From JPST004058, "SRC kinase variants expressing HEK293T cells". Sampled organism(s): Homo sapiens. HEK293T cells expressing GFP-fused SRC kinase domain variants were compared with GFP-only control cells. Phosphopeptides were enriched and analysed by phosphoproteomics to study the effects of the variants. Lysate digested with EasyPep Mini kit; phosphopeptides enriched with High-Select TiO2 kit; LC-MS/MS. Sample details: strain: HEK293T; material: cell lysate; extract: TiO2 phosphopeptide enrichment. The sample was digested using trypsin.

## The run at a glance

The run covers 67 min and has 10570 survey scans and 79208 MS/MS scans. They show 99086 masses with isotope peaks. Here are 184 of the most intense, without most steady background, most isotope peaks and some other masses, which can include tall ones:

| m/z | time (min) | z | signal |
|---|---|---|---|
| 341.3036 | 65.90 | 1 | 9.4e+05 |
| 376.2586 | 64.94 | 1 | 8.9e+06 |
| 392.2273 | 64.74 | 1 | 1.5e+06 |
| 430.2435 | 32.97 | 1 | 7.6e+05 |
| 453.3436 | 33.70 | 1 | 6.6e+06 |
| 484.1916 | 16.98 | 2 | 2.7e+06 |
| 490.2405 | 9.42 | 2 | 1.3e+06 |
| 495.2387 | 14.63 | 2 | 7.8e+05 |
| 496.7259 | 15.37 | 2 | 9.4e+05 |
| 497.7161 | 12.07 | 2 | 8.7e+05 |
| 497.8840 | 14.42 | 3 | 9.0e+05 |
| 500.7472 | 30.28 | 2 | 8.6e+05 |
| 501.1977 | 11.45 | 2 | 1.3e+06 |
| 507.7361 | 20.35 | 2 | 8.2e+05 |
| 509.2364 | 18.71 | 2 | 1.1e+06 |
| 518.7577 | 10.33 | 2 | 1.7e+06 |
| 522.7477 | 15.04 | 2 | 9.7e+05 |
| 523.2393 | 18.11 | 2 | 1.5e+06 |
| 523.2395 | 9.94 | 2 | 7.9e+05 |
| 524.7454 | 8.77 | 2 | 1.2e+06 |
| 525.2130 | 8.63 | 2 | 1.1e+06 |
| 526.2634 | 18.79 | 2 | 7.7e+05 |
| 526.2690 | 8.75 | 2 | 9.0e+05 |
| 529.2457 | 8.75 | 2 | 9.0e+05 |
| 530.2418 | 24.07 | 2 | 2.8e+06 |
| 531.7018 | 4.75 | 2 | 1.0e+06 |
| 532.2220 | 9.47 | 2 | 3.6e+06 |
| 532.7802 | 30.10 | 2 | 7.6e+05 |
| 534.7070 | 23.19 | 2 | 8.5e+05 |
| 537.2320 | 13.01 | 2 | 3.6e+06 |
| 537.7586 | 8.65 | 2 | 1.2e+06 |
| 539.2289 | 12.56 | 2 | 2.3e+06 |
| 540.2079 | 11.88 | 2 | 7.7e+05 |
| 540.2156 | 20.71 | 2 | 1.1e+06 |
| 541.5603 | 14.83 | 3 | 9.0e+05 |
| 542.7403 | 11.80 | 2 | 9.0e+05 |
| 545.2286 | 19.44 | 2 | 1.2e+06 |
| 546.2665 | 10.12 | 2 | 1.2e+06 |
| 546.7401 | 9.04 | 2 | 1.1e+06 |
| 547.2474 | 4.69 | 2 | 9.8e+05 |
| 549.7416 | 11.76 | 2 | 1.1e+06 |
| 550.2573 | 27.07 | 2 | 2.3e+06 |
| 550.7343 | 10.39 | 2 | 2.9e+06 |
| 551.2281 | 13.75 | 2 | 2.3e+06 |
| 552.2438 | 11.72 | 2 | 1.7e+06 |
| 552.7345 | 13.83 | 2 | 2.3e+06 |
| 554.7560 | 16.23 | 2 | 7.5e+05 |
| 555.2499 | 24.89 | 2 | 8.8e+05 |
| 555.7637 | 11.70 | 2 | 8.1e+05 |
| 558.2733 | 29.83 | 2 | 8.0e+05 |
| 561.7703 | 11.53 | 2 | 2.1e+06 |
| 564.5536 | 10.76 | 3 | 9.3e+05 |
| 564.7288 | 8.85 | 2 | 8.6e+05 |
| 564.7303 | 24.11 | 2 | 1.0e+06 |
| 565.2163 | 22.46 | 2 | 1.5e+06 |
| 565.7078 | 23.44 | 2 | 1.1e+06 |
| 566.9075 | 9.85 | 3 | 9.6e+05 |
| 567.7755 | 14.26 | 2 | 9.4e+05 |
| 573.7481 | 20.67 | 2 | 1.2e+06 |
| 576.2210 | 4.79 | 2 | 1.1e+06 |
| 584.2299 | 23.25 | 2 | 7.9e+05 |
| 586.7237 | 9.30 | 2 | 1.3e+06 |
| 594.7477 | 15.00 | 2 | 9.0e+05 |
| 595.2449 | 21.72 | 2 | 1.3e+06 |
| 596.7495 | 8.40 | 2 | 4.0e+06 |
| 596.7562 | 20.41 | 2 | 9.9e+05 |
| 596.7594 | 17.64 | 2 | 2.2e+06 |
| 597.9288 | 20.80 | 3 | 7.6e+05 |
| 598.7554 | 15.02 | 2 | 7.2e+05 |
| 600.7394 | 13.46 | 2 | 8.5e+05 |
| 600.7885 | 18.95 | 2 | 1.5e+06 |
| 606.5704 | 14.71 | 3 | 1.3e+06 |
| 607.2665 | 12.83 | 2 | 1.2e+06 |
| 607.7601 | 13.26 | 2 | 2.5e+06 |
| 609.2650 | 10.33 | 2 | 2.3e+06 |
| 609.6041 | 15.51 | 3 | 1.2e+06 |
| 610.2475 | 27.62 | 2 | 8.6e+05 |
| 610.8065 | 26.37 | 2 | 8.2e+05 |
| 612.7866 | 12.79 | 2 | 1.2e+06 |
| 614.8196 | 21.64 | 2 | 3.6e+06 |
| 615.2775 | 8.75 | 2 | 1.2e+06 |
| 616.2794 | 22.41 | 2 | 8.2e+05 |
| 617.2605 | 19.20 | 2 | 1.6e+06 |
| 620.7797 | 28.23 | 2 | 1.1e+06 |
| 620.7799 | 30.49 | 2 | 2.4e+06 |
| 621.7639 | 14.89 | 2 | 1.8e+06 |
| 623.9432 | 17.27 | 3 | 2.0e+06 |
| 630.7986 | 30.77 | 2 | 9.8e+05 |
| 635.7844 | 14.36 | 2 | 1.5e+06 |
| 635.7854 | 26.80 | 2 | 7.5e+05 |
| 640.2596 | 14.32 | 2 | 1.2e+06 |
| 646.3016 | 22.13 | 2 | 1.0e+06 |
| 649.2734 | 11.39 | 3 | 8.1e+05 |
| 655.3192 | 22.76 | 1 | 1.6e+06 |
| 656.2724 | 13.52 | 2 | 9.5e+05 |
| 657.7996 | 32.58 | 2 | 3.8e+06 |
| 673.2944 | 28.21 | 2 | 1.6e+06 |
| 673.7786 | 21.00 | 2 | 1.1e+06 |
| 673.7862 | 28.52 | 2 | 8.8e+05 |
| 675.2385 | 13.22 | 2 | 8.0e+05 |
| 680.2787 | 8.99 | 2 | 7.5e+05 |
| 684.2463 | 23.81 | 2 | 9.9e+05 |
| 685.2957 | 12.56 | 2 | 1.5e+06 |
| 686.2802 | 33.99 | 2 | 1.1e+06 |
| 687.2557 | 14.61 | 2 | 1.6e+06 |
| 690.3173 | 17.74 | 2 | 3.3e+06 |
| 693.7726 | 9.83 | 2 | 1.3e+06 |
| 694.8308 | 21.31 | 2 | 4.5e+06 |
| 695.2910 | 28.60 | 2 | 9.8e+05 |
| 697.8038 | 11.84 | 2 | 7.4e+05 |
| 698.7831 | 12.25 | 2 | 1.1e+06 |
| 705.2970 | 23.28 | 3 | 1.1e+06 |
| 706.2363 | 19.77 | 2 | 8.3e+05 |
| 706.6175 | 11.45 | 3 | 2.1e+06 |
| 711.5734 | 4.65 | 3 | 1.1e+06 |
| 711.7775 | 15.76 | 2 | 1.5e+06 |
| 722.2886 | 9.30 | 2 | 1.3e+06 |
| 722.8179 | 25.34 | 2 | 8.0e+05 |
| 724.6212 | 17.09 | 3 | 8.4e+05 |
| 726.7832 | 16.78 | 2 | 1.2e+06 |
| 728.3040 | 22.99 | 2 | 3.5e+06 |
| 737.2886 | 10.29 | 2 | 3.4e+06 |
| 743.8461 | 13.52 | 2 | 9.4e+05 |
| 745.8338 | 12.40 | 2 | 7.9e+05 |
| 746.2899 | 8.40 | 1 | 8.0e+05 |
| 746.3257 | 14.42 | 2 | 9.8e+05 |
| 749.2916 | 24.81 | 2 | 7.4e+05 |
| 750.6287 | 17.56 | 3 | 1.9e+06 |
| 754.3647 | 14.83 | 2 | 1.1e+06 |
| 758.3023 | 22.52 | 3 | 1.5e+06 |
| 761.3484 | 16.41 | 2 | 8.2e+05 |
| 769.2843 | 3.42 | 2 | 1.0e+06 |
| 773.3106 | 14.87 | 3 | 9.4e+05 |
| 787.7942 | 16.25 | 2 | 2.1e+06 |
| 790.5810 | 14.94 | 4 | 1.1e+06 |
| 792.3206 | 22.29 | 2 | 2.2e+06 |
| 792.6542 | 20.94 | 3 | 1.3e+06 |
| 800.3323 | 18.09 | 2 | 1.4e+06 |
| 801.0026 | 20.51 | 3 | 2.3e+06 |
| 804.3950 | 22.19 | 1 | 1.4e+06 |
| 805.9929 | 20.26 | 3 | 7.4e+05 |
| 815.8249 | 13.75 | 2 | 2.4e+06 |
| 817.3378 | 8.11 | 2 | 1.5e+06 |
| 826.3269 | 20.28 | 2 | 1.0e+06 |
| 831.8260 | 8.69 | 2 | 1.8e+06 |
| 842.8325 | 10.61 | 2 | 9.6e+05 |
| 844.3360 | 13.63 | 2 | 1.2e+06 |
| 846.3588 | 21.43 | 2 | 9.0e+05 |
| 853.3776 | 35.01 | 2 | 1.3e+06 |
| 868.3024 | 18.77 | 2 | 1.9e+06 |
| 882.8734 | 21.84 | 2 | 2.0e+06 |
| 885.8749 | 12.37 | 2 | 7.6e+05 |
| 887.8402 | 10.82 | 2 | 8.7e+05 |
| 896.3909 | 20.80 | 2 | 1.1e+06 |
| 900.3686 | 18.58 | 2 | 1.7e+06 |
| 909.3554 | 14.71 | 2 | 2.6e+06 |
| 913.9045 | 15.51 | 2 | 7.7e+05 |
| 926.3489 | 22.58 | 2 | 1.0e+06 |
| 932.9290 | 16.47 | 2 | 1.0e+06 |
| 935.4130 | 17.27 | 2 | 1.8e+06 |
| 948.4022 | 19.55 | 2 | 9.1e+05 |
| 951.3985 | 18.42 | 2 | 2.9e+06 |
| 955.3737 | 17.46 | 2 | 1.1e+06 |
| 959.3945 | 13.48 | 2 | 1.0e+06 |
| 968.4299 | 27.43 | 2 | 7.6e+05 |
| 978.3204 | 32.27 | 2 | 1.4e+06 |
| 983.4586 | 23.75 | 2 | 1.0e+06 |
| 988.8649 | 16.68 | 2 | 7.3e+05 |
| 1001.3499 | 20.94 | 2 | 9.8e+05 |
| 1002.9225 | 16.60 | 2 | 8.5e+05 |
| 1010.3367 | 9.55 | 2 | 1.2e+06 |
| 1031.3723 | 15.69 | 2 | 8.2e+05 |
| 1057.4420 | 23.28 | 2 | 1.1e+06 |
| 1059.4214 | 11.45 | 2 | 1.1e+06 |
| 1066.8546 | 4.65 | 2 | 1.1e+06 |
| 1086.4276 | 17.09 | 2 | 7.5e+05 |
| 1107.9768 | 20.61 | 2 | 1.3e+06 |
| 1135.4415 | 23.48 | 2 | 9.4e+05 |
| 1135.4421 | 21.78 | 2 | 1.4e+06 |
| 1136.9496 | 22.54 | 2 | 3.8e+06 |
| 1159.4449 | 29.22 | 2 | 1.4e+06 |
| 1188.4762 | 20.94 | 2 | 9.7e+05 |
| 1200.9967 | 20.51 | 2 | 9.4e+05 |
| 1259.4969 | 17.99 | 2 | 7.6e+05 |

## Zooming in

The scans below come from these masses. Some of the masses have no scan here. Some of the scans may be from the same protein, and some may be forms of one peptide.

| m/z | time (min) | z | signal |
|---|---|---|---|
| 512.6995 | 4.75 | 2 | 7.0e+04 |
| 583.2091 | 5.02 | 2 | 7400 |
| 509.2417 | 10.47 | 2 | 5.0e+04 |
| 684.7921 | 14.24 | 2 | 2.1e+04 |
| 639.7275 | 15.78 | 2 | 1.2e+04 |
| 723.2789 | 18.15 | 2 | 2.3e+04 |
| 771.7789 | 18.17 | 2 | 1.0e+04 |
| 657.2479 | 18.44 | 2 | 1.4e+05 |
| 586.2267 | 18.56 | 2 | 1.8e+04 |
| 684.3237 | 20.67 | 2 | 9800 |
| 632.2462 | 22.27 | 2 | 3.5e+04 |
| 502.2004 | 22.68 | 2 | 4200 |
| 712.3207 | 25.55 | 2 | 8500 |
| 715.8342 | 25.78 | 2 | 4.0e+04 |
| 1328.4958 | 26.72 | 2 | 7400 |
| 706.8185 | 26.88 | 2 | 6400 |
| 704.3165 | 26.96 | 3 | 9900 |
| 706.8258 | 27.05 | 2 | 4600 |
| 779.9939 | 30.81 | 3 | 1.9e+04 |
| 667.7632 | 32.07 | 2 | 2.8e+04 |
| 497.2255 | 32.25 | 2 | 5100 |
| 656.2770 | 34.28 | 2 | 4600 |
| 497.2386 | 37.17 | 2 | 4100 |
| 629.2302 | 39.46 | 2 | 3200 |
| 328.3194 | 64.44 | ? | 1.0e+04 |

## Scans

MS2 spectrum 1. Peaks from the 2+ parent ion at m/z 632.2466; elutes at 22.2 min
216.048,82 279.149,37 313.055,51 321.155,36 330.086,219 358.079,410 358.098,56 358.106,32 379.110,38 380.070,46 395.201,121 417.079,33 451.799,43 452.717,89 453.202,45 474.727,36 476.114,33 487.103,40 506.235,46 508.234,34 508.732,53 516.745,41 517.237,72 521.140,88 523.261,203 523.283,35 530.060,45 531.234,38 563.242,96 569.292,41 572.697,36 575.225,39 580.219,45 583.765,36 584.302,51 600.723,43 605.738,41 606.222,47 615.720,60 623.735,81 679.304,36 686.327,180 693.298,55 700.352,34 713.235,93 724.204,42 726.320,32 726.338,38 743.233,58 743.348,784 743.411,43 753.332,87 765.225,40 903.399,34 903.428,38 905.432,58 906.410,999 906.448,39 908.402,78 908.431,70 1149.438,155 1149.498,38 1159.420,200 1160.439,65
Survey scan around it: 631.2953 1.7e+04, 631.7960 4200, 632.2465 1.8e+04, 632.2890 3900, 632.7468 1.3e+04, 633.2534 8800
Likeliest peptide: NY(ph)YGYQGYR
Probability correct: 0.99
Fragment matches: 395.201 [y3] | 523.261 [y4] | 686.327 [y5] | 743.348 [y6] | 906.410 [y7] | 1149.438 [y8] | 575.225 [y8^2] | 358.079 [b2] | 521.140 [b3] | 321.155 [y2-NH3] | 506.235 [y4-NH3] | 726.320 [y6-NH3] | 724.204 [b5-NH3] | 330.086 [a2] | 623.735 [p-NH3^2]

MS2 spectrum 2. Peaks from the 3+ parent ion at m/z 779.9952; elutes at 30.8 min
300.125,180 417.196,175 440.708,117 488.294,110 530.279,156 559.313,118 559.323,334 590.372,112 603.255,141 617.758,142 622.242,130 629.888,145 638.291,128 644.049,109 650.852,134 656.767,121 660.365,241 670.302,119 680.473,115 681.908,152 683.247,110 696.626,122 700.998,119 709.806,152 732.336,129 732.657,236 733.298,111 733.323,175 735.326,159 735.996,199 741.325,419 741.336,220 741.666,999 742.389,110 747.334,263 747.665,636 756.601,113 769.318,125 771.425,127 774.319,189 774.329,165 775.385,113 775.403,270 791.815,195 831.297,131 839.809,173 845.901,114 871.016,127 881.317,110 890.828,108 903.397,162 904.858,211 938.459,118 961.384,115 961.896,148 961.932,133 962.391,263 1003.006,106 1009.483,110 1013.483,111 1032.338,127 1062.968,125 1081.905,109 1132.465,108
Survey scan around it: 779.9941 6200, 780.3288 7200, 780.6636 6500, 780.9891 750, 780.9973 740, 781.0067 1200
Likeliest peptide: DTTVISHS(ph)PNTS(ph)YDTALEAR
Probability correct: 0.55
Alternatives: DTTVISHS(ph)PNT(ph)SYDTALEAR (0.15); DTTVIS(ph)HSPNTS(ph)YDTALEAR (0.05)
Fragment matches (top candidate): 559.323 [y5] | 660.365 [y6] | 775.403 [y7] | 938.459 [y8] | 904.858 [y15^2] | 961.384 [y16^2] | 417.196 [b4] | 530.279 [b5] | 1132.465 [b10] | 839.809 [b14^2] | 961.932 [y17-H3PO4^2] | 1062.968 [y19-H3PO4^2] | 300.125 [b3-H2O] | 733.298 [b13-H3PO4^2] | 831.297 [b14-NH3^2] | 881.317 [b15-H2O^2] | 747.334 [p-H3PO4^3] | 774.319 [p-NH3^3] | 747.665 [p-H3PO4^3 M+1]

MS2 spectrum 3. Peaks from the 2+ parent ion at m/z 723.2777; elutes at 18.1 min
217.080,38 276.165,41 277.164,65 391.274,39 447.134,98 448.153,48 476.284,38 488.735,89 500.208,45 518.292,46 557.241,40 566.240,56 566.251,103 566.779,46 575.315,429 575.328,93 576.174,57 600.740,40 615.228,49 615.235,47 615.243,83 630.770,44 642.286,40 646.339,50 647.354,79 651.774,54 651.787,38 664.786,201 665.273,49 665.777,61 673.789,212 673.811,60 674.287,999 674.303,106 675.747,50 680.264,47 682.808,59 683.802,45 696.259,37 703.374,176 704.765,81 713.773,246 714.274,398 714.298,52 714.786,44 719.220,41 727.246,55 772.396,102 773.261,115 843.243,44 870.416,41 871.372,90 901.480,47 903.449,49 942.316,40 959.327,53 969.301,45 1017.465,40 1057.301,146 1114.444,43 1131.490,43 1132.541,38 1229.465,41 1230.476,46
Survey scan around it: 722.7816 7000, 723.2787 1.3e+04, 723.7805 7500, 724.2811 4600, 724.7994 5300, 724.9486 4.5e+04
Likeliest peptide: SEDDES(ph)GAGELTR
Probability correct: 0.99
Fragment matches: 276.165 [y2] | 518.292 [y4] | 575.315 [y5] | 646.339 [y6] | 703.374 [y7] | 500.208 [y9^2] | 1114.444 [y10] | 1229.465 [y11] | 615.235 [y11^2] | 217.080 [b2] | 447.134 [b4] | 576.174 [b5] | 1057.301 [b10] | 772.396 [y8-H3PO4] | 1131.490 [y11-H3PO4] | 566.251 [y11-H3PO4^2] | 630.770 [y12-H3PO4^2] | 773.261 [b8-H3PO4] | 959.327 [b10-H3PO4] | 674.287 [p-H3PO4^2] | 714.274 [p-H2O^2] | 1230.476 [y11 M+1]

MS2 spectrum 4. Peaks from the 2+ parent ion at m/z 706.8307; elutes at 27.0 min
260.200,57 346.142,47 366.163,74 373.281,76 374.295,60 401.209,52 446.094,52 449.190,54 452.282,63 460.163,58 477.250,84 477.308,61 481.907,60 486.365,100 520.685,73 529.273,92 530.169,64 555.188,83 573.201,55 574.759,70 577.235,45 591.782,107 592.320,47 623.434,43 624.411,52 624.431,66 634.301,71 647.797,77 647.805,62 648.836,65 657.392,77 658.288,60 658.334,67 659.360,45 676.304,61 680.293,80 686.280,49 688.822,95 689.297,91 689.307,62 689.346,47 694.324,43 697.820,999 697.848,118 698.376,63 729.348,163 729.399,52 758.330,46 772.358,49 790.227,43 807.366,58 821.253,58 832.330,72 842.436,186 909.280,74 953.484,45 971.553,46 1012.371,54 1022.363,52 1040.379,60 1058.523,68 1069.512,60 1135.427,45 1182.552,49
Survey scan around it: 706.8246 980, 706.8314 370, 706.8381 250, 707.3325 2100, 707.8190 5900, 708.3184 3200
Likeliest peptide: ETNDSY(ph)HIILK
Probability correct: 0.99
Fragment matches: 260.200 [y2] | 373.281 [y3] | 486.365 [y4] | 623.434 [y5] | 953.484 [y7] | 477.250 [y7^2] | 1182.552 [y9] | 591.782 [y9^2] | 460.163 [b4] | 790.227 [b6] | 1040.379 [b8] | 520.685 [b8^2] | 577.235 [b9^2] | 530.169 [b5-NH3] | 909.280 [b7-H2O] | 1022.363 [b8-H2O] | 1135.427 [b9-H2O] | 1012.371 [a8] | 697.820 [p-H2O^2] | 446.094 [internal DSY(ph)]

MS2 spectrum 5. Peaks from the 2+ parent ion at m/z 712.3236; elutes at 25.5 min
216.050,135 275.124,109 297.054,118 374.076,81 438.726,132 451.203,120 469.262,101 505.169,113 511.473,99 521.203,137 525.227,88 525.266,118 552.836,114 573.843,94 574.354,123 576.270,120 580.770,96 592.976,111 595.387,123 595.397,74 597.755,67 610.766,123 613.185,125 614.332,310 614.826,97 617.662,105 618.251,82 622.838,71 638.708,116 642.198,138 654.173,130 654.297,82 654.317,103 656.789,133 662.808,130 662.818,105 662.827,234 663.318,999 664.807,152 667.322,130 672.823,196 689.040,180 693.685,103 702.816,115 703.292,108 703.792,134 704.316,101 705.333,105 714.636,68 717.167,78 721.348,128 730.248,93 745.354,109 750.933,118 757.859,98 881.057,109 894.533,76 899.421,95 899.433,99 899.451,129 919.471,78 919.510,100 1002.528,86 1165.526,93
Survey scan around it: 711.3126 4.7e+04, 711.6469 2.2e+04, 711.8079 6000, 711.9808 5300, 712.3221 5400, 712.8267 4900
Likeliest peptide: LC(cam)NHPALIY(ph)DK
Probability correct: 0.90
Fragment matches: 505.169 [y3] | 618.251 [y4] | 899.433 [y7] | 525.227 [b4] | 919.471 [b8]

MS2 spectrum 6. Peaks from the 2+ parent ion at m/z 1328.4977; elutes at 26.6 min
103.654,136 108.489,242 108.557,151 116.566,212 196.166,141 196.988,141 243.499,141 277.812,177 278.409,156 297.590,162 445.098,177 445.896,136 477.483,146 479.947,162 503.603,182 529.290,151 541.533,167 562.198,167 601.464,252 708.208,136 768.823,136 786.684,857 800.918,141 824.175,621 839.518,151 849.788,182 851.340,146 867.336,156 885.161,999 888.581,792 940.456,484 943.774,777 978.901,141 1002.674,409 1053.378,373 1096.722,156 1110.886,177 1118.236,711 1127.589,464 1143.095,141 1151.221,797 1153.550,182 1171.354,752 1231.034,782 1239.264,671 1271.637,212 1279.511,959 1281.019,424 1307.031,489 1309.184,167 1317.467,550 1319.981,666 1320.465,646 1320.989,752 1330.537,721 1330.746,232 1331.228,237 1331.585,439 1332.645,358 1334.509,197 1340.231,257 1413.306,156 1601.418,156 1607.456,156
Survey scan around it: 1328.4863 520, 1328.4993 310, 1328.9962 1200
Likeliest peptide: no confident match

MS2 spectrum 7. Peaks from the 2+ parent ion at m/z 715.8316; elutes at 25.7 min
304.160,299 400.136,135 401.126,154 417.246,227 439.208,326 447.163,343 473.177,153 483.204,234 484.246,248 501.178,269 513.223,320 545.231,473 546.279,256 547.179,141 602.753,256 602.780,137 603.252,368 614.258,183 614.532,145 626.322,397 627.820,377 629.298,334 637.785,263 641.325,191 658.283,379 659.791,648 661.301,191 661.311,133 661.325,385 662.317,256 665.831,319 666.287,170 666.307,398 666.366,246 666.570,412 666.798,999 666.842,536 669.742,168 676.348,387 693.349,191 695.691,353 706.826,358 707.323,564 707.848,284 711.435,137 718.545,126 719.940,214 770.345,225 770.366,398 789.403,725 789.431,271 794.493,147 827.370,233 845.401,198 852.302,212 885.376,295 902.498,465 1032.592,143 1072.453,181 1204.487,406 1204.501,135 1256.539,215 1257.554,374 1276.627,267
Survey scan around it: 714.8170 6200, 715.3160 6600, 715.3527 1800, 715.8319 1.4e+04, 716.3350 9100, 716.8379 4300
Likeliest peptide: VGY(ph)ELKDEIER
Probability correct: 0.99
Fragment matches: 304.160 [y2] | 417.246 [y3] | 546.279 [y4] | 661.311 [y5] | 789.403 [y6] | 902.498 [y7] | 637.785 [y9^2] | 666.307 [y10^2] | 770.345 [b6] | 885.376 [b7] | 1256.539 [b10] | 1257.554 [y9-NH3] | 666.842 [p-H3PO4^2] | 706.826 [p-H2O^2] | 707.323 [p-NH3^2] | 614.258 [internal Y(ph)ELK]

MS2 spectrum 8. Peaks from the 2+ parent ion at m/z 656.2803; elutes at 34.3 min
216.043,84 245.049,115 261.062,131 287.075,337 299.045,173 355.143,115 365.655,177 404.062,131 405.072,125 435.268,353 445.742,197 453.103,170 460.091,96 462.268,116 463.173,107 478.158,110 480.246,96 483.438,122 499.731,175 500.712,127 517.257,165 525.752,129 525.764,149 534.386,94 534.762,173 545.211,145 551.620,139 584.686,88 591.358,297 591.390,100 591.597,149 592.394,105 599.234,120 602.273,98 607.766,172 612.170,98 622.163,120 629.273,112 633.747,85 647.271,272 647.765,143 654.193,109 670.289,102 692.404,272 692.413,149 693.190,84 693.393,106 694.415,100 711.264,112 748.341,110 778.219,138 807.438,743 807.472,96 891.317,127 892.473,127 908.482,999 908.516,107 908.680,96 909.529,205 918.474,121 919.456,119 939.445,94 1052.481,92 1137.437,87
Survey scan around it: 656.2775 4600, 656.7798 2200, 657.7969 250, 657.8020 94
Likeliest peptide: Y(ph)C(cam)TDTGVLFR
Probability correct: 0.99
Fragment matches: 435.268 [y3] | 591.358 [y5] | 692.413 [y6] | 807.438 [y7] | 908.482 [y8] | 534.762 [y9^2] | 404.062 [b2] | 778.219 [b6] | 1137.437 [b9] | 445.742 [y8-H2O^2] | 525.752 [y9-H2O^2] | 216.043 [a1] | 647.271 [p-H2O^2] | 647.765 [p-NH3^2] | 478.158 [internal C(cam)TDT]

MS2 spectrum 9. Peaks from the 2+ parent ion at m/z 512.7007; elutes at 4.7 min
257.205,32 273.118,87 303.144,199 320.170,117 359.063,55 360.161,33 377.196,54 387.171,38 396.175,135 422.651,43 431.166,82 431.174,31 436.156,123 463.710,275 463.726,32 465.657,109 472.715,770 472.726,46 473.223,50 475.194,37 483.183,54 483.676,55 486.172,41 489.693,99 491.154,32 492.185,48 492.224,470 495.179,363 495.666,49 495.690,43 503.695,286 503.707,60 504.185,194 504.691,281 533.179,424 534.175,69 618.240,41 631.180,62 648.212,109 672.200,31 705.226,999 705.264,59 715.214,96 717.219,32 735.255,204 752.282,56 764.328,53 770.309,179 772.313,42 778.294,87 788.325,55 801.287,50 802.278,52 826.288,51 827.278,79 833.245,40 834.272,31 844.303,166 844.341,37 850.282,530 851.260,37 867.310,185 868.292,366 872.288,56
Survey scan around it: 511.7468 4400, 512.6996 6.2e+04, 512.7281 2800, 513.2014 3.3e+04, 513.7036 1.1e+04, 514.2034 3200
Likeliest peptide: YRGDY(ph)DR
Probability correct: 0.99
Fragment matches: 533.179 [y3] | 648.212 [y4] | 705.226 [y5] | 431.166 [y6^2] | 320.170 [b2] | 377.196 [b3] | 492.224 [b4] | 735.255 [b5] | 850.282 [b6] | 273.118 [y2-NH3] | 631.180 [y4-NH3] | 844.303 [y6-NH3] | 422.651 [y6-NH3^2] | 303.144 [b2-NH3] | 475.194 [b4-NH3] | 833.245 [b6-NH3] | 463.710 [p-H3PO4^2] | 503.695 [p-H2O^2] | 504.185 [p-NH3^2] | 359.063 [internal DY(ph)]

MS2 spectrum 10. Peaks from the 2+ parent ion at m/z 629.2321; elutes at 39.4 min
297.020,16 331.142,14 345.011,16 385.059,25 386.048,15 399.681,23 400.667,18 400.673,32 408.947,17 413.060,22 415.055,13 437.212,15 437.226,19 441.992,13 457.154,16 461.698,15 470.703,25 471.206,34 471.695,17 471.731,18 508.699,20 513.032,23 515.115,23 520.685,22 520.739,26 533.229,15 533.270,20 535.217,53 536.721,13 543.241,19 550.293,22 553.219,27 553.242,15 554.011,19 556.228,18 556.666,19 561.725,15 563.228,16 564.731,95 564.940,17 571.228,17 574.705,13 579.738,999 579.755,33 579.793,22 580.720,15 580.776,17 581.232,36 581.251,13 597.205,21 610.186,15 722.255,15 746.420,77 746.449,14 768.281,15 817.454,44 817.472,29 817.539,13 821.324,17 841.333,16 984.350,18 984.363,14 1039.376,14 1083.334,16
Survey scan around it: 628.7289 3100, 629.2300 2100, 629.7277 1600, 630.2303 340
Likeliest peptide: unassigned

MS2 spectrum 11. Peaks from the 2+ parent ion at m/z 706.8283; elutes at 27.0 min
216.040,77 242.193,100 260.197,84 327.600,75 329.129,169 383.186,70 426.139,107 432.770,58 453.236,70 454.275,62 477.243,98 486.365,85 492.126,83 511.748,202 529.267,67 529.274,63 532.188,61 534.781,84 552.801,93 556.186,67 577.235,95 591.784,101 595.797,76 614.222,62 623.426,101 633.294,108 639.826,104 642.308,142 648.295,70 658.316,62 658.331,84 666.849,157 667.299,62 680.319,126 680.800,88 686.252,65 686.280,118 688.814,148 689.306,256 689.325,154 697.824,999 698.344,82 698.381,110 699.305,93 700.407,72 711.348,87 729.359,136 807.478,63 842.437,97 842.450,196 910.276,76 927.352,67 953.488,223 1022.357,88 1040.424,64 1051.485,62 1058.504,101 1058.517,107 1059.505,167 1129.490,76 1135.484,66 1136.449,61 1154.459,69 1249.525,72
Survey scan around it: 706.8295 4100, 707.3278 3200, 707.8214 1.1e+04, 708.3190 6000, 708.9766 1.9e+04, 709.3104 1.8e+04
The same precursor as scan 4 and at about the same time. Recurring here: that scan's b9^2, y2, y4, y5, y7, y7^2 and y9^2.
Likeliest peptide: ETNDSY(ph)HIILK
Probability correct: 0.95
Fragment matches: 260.197 [y2] | 486.365 [y4] | 623.426 [y5] | 953.488 [y7] | 477.243 [y7^2] | 591.784 [y9^2] | 642.308 [y10^2] | 577.235 [b9^2] | 1051.485 [y8-NH3] | 633.294 [y10-H2O^2] | 910.276 [b7-NH3] | 1022.357 [b8-H2O] | 1136.449 [b9-NH3] | 1249.525 [b10-NH3] | 697.824 [p-H2O^2]

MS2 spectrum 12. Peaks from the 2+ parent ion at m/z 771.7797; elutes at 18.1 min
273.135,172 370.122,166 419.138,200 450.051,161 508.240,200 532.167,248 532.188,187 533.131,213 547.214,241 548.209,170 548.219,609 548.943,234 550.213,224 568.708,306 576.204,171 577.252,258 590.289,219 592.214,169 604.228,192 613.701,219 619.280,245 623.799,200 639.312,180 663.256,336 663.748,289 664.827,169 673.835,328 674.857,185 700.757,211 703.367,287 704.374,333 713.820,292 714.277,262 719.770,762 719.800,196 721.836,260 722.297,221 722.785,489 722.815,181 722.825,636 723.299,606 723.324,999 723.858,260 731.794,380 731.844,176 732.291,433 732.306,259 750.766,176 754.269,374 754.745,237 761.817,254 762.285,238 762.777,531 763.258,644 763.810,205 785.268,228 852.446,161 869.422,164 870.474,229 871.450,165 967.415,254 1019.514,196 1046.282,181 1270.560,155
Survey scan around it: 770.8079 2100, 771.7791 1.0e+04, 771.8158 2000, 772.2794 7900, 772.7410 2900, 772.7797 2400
Likeliest peptide: FYGRDY(ph)EY(ph)NR
Probability correct: 0.30
Alternatives: FY(ph)GRDY(ph)EYNR (0.15); FY(ph)GRDYEY(ph)NR (0.10)
Fragment matches (top candidate): 532.188 [y3] | 722.785 [p-H3PO4^2] | 762.777 [p-H2O^2] | 763.258 [p-NH3^2]

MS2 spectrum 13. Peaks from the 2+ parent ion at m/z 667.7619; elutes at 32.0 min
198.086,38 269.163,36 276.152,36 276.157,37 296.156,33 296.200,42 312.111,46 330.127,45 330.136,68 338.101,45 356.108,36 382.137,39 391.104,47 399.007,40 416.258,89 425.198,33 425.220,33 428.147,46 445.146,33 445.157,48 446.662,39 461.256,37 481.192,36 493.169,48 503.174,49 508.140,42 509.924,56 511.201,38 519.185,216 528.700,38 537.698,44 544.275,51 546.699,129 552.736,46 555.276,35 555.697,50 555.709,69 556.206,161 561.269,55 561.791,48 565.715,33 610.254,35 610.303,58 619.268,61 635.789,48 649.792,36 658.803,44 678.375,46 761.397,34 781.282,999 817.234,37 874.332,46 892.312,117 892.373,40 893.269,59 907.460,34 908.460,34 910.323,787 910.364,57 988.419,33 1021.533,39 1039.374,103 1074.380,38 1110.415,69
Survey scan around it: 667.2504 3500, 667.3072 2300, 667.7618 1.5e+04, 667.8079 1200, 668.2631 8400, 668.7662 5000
Likeliest peptide: (pyro)-QIAEEDFY(ph)EK
Probability correct: 0.99
Fragment matches: 276.157 [y2] | 519.185 [y3] | 781.282 [y5] | 910.323 [y6] | 1039.374 [y7] | 1110.415 [y8] | 555.709 [y8^2] | 296.156 [b3] | 425.198 [b4] | 382.137 [y5-H2O^2] | 892.312 [y6-H2O] | 446.662 [y6-H2O^2] | 546.699 [y8-H2O^2] | 391.104 [internal FY(ph)] | 445.157 [internal AEED]

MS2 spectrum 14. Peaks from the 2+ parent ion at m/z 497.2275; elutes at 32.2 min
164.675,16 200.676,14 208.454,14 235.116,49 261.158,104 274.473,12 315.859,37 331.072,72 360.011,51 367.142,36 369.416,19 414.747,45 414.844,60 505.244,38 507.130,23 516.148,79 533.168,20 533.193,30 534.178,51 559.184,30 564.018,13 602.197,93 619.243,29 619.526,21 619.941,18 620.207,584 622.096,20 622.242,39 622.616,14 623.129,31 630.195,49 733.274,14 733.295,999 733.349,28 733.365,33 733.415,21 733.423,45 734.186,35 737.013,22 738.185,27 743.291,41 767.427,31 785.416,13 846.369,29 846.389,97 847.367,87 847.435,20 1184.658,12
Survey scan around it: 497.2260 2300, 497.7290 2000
Likeliest peptide: FLISY(ph)DR
Probability correct: 0.98
Fragment matches: 533.168 [y3] | 620.207 [y4] | 733.295 [y5] | 367.142 [y5^2] | 846.369 [y6] | 261.158 [b2] | 516.148 [y3-NH3] | 602.197 [y4-H2O]

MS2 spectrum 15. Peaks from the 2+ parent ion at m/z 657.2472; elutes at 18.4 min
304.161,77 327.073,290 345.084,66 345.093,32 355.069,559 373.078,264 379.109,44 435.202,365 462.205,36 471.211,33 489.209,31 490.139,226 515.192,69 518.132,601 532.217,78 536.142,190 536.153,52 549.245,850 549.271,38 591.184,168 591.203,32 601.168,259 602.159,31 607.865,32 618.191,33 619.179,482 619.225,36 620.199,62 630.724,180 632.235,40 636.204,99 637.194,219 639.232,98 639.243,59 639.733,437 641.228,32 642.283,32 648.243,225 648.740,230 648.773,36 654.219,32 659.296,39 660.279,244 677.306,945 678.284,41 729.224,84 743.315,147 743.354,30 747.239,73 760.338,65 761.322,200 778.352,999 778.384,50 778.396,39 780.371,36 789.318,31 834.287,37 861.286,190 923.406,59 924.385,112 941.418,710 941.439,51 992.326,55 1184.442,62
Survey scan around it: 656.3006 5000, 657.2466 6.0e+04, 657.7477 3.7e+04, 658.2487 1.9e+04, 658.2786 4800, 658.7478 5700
Likeliest peptide: EY(ph)YTQNMER
Probability correct: 0.99
Fragment matches: 304.161 [y2] | 435.202 [y3] | 549.245 [y4] | 677.306 [y5] | 778.352 [y6] | 941.418 [y7] | 471.211 [y7^2] | 1184.442 [y8] | 373.078 [b2] | 536.142 [b3] | 637.194 [b4] | 532.217 [y4-NH3] | 659.296 [y5-H2O] | 660.279 [y5-NH3] | 760.338 [y6-H2O] | 761.322 [y6-NH3] | 923.406 [y7-H2O] | 924.385 [y7-NH3] | 462.205 [y7-H2O^2] | 355.069 [b2-H2O] | 518.132 [b3-H2O] | 619.179 [b4-H2O] | 747.239 [b5-H2O] | 861.286 [b6-H2O] | 992.326 [b7-H2O] | 345.084 [a2] | 648.243 [p-H2O^2] | 648.740 [p-NH3^2] | 636.204 [internal Y(ph)YTQ]

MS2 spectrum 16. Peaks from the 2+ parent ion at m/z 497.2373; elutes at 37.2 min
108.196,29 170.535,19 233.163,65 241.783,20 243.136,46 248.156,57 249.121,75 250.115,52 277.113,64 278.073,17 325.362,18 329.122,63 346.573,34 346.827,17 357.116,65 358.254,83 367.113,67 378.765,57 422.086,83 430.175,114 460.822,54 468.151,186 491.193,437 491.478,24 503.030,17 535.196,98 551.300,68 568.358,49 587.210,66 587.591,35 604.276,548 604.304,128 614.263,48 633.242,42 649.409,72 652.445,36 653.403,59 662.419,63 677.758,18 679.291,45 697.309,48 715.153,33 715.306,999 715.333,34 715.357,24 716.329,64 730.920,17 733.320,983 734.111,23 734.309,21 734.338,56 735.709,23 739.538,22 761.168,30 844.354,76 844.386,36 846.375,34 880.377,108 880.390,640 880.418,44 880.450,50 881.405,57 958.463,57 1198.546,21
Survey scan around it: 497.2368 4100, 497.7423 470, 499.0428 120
Likeliest peptide: LFELY(ph)TK
Probability correct: 0.80
Fragment matches: 491.193 [y3] | 604.276 [y4] | 733.320 [y5] | 880.390 [y6] | 715.306 [y5-H2O] | 233.163 [a2] | 243.136 [internal EL] | 587.210 [internal ELY(ph)T]

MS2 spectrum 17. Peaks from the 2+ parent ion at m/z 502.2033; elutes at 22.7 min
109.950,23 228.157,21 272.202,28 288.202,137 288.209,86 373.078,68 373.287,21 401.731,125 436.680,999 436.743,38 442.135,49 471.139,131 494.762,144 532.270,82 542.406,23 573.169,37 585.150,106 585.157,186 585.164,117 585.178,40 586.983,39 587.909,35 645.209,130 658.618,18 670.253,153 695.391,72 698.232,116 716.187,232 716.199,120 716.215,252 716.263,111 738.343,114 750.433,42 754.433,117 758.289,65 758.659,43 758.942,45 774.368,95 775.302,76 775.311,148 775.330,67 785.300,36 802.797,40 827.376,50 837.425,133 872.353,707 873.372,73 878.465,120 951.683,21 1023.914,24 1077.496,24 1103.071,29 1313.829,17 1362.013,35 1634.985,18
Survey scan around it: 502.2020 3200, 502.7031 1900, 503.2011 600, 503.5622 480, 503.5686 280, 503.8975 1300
Likeliest peptide: MPY(ph)EDIR
Probability correct: 0.99
Fragment matches: 288.202 [y2] | 532.270 [y4] | 775.302 [y5] | 872.353 [y6] | 436.680 [y6^2] | 716.199 [b5] | 585.157 [internal PY(ph)ED]

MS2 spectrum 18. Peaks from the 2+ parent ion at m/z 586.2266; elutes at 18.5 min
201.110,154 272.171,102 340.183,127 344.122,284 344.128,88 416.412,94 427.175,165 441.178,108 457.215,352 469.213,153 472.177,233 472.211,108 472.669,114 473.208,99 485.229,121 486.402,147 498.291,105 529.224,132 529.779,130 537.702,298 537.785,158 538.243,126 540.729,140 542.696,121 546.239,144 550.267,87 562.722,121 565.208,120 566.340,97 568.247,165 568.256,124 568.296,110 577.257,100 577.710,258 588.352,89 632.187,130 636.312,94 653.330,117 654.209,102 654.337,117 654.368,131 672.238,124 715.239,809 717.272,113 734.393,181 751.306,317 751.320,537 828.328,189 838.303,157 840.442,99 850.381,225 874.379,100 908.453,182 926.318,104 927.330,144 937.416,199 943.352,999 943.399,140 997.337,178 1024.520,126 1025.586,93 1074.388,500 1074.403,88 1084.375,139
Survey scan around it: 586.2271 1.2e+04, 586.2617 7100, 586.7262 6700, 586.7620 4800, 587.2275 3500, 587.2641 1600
Likeliest peptide: PMDIY(ph)C(cam)HR
Probability correct: 0.99
Fragment matches: 472.211 [y3] | 715.239 [y4] | 828.328 [y5] | 943.352 [y6] | 472.177 [y6^2] | 1074.388 [y7] | 537.702 [y7^2] | 344.128 [b3] | 457.215 [b4] | 997.337 [b7] | 926.318 [y6-NH3] | 577.710 [p-NH3^2] | 654.209 [internal IY(ph)C(cam)H]

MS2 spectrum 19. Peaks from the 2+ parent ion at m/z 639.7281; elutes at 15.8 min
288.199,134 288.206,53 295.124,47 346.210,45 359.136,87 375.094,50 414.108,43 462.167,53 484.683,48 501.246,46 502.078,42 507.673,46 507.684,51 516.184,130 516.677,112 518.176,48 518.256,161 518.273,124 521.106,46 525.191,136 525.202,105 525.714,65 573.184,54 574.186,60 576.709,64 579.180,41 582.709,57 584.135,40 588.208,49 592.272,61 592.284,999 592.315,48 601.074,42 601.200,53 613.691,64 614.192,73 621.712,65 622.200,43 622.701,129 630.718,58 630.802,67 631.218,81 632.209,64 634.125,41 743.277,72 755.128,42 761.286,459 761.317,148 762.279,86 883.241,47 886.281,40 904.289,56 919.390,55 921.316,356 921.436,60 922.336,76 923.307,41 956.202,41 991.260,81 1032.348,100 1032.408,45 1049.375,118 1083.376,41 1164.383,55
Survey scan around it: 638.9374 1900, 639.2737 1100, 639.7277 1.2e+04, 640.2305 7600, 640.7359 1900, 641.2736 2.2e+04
Likeliest peptide: NDQC(cam)Y(ph)DDIR
Probability correct: 0.99
Fragment matches: 288.206 [y2] | 518.256 [y4] | 761.286 [y5] | 921.316 [y6] | 1049.375 [y7] | 525.191 [y7^2] | 1164.383 [y8] | 582.709 [y8^2] | 518.176 [b4] | 991.260 [b7] | 743.277 [y5-H2O] | 904.289 [y6-NH3] | 1032.348 [y7-NH3] | 516.184 [y7-H2O^2] | 516.677 [y7-NH3^2] | 574.186 [y8-NH3^2] | 630.718 [p-H2O^2] | 631.218 [p-NH3^2] | 634.125 [internal C(cam)Y(ph)DD]

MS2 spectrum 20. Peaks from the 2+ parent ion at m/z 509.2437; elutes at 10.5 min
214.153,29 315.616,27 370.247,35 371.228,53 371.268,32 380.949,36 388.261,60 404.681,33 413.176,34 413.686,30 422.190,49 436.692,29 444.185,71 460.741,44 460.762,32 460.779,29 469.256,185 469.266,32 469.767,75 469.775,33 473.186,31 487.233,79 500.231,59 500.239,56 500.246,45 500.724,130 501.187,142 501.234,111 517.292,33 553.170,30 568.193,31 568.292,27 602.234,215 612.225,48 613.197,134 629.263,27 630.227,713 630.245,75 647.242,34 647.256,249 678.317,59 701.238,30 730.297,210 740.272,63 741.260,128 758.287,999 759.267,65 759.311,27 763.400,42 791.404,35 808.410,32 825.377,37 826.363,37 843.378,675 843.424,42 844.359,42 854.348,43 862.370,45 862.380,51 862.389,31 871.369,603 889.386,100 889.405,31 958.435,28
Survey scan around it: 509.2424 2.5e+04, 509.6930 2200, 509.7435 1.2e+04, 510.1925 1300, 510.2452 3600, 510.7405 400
Likeliest peptide: RTY(ph)EQIK
Probability correct: 0.50
Fragment matches: 388.261 [y3] | 517.292 [y4] | 501.187 [b3] | 630.227 [b4] | 315.616 [b4^2] | 758.287 [b5] | 871.369 [b6] | 370.247 [y3-H2O] | 371.228 [y3-NH3] | 843.378 [y6-H2O] | 844.359 [y6-NH3] | 422.190 [y6-H2O^2] | 612.225 [b4-H2O] | 613.197 [b4-NH3] | 740.272 [b5-H2O] | 741.260 [b5-NH3] | 854.348 [b6-NH3] | 473.186 [a3] | 602.234 [a4] | 500.239 [p-H2O^2] | 500.724 [p-NH3^2]

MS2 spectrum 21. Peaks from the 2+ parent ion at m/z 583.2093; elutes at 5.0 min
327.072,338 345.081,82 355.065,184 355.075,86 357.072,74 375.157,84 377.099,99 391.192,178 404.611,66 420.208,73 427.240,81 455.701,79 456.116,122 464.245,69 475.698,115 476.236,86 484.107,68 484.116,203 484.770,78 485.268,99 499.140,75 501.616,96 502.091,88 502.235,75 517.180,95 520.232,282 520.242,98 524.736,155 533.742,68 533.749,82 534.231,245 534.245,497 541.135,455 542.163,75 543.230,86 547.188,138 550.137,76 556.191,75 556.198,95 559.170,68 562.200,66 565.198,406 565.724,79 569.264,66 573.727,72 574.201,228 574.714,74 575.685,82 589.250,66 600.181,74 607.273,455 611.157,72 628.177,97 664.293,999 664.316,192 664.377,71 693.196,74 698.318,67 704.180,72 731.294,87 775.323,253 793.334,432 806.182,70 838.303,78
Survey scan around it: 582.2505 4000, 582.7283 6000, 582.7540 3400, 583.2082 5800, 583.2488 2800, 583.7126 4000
Likeliest peptide: EY(ph)EGSEDTR
Probability correct: 0.99
Fragment matches: 391.192 [y3] | 520.232 [y4] | 607.273 [y5] | 664.293 [y6] | 793.334 [y7] | 502.235 [y4-H2O] | 589.250 [y5-H2O] | 775.323 [y7-H2O] | 355.065 [b2-H2O] | 484.107 [b3-H2O] | 541.135 [b4-H2O] | 628.177 [b5-H2O] | 345.081 [a2] | 574.201 [p-H2O^2]

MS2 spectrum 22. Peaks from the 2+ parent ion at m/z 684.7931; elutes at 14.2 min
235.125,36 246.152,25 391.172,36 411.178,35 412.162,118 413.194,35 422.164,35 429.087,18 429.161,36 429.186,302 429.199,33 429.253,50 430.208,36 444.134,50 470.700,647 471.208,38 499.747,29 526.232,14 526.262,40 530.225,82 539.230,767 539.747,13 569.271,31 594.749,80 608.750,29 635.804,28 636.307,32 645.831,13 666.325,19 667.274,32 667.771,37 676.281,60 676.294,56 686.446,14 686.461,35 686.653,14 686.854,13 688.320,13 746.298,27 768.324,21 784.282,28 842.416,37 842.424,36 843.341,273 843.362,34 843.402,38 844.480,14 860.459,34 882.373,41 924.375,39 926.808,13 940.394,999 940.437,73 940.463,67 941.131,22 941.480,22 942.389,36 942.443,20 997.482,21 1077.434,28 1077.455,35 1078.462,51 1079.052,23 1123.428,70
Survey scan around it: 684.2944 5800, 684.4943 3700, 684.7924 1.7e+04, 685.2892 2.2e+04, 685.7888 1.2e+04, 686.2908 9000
Likeliest peptide: YQHPPEY(ph)GAAR
Probability correct: 0.99
Fragment matches: 843.341 [y7] | 940.394 [y8] | 470.700 [y8^2] | 1077.455 [y9] | 539.230 [y9^2] | 429.186 [b3] | 1123.428 [b9] | 530.225 [y9-H2O^2] | 594.749 [y10-NH3^2] | 411.178 [b3-H2O] | 412.162 [b3-NH3] | 635.804 [p-H3PO4^2] | 676.281 [p-NH3^2] | 636.307 [p-H3PO4^2 M+1]

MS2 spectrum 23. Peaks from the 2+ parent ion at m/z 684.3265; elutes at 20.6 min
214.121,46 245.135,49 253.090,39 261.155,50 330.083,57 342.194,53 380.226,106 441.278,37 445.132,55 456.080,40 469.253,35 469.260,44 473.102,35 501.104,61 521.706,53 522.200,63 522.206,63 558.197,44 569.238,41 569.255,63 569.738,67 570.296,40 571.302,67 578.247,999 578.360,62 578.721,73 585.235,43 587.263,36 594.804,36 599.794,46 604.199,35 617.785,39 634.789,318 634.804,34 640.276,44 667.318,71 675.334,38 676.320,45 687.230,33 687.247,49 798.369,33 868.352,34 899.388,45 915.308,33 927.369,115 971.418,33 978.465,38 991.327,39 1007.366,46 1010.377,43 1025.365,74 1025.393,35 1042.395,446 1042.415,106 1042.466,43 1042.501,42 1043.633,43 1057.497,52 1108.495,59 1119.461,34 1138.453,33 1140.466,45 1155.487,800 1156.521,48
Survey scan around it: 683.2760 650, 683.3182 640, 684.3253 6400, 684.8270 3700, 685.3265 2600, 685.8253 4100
Likeliest peptide: VILDY(ph)NTAHNK
Probability correct: 0.99
Fragment matches: 261.155 [y2] | 469.253 [y4] | 570.296 [y5] | 927.369 [y7] | 1042.395 [y8] | 521.706 [y8^2] | 1155.487 [y9] | 578.247 [y9^2] | 634.789 [y10^2] | 441.278 [b4] | 899.388 [b7] | 667.318 [y6-NH3] | 1025.365 [y8-NH3] | 1138.453 [y9-NH3] | 569.238 [y9-H2O^2] | 569.738 [y9-NH3^2] | 585.235 [internal ILDY(ph)] | 522.206 [y8^2 M+1]

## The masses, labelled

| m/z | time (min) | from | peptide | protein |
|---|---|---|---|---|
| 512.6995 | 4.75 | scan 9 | YRGDY(ph)DR | HNRNPUL2 |
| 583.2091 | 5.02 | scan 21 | EY(ph)EGSEDTR | AMOT |
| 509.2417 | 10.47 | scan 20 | RTY(ph)EQIK (uncertain) | RPRD1A, if the peptide is right |
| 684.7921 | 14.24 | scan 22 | YQHPPEY(ph)GAAR | AMOT |
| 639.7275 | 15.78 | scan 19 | NDQC(cam)Y(ph)DDIR | CORO1C |
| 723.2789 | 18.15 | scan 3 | SEDDES(ph)GAGELTR | MCM7 |
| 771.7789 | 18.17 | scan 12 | FYGRDY(ph)EY(ph)NR (only a guess) | HNRNPUL2, if the peptide is right |
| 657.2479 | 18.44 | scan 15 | EY(ph)YTQNMER | RBM22 |
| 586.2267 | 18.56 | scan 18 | PMDIY(ph)C(cam)HR | INPP5F |
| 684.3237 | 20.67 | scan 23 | VILDY(ph)NTAHNK | TRIM25 |
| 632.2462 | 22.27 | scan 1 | NY(ph)YGYQGYR | HNRNPUL2 |
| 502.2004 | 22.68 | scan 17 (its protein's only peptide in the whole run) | MPY(ph)EDIR | DIAPH2 (rests on one peptide) |
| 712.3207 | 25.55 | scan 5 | LC(cam)NHPALIY(ph)DK | RAD54L |
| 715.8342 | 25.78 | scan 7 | VGY(ph)ELKDEIER | PRPF31 |
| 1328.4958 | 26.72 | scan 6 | no label | - |
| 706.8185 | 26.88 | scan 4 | ETNDSY(ph)HIILK | TFCP2 |
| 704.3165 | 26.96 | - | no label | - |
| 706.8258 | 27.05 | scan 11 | ETNDSY(ph)HIILK | TFCP2 |
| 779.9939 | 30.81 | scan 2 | DTTVISHS(ph)PNTS(ph)YDTALEAR (uncertain) | AMOT, if the peptide is right |
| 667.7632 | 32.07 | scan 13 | (pyro)-QIAEEDFY(ph)EK | MCM7 |
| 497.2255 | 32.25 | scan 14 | FLISY(ph)DR | PIP4K2C |
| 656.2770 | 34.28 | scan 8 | Y(ph)C(cam)TDTGVLFR | PEPD |
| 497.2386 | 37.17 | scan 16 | LFELY(ph)TK (uncertain) | UBR7, if the peptide is right |
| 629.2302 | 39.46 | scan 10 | no label | - |
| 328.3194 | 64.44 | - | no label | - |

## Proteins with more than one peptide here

- Scans 1 and 9: 2 peptides of Heterogeneous nuclear ribonucleoprotein U-like protein 2 (HNRNPUL2, Q1KMD3). These scans cover residues 694-700 and 739-747 of its 747 residues. Scan 12 may belong here too.
- Scans 3 and 13: 2 peptides of DNA replication licensing factor MCM7 (MCM7, P33993). These scans cover residues 309-321 and 326-335 of its 719 residues.
- Scans 21 and 22: 2 peptides of Angiomotin (AMOT, Q4VCS5). These scans cover residues 281-291 and 526-534 of its 1084 residues. Scan 2 may belong here too.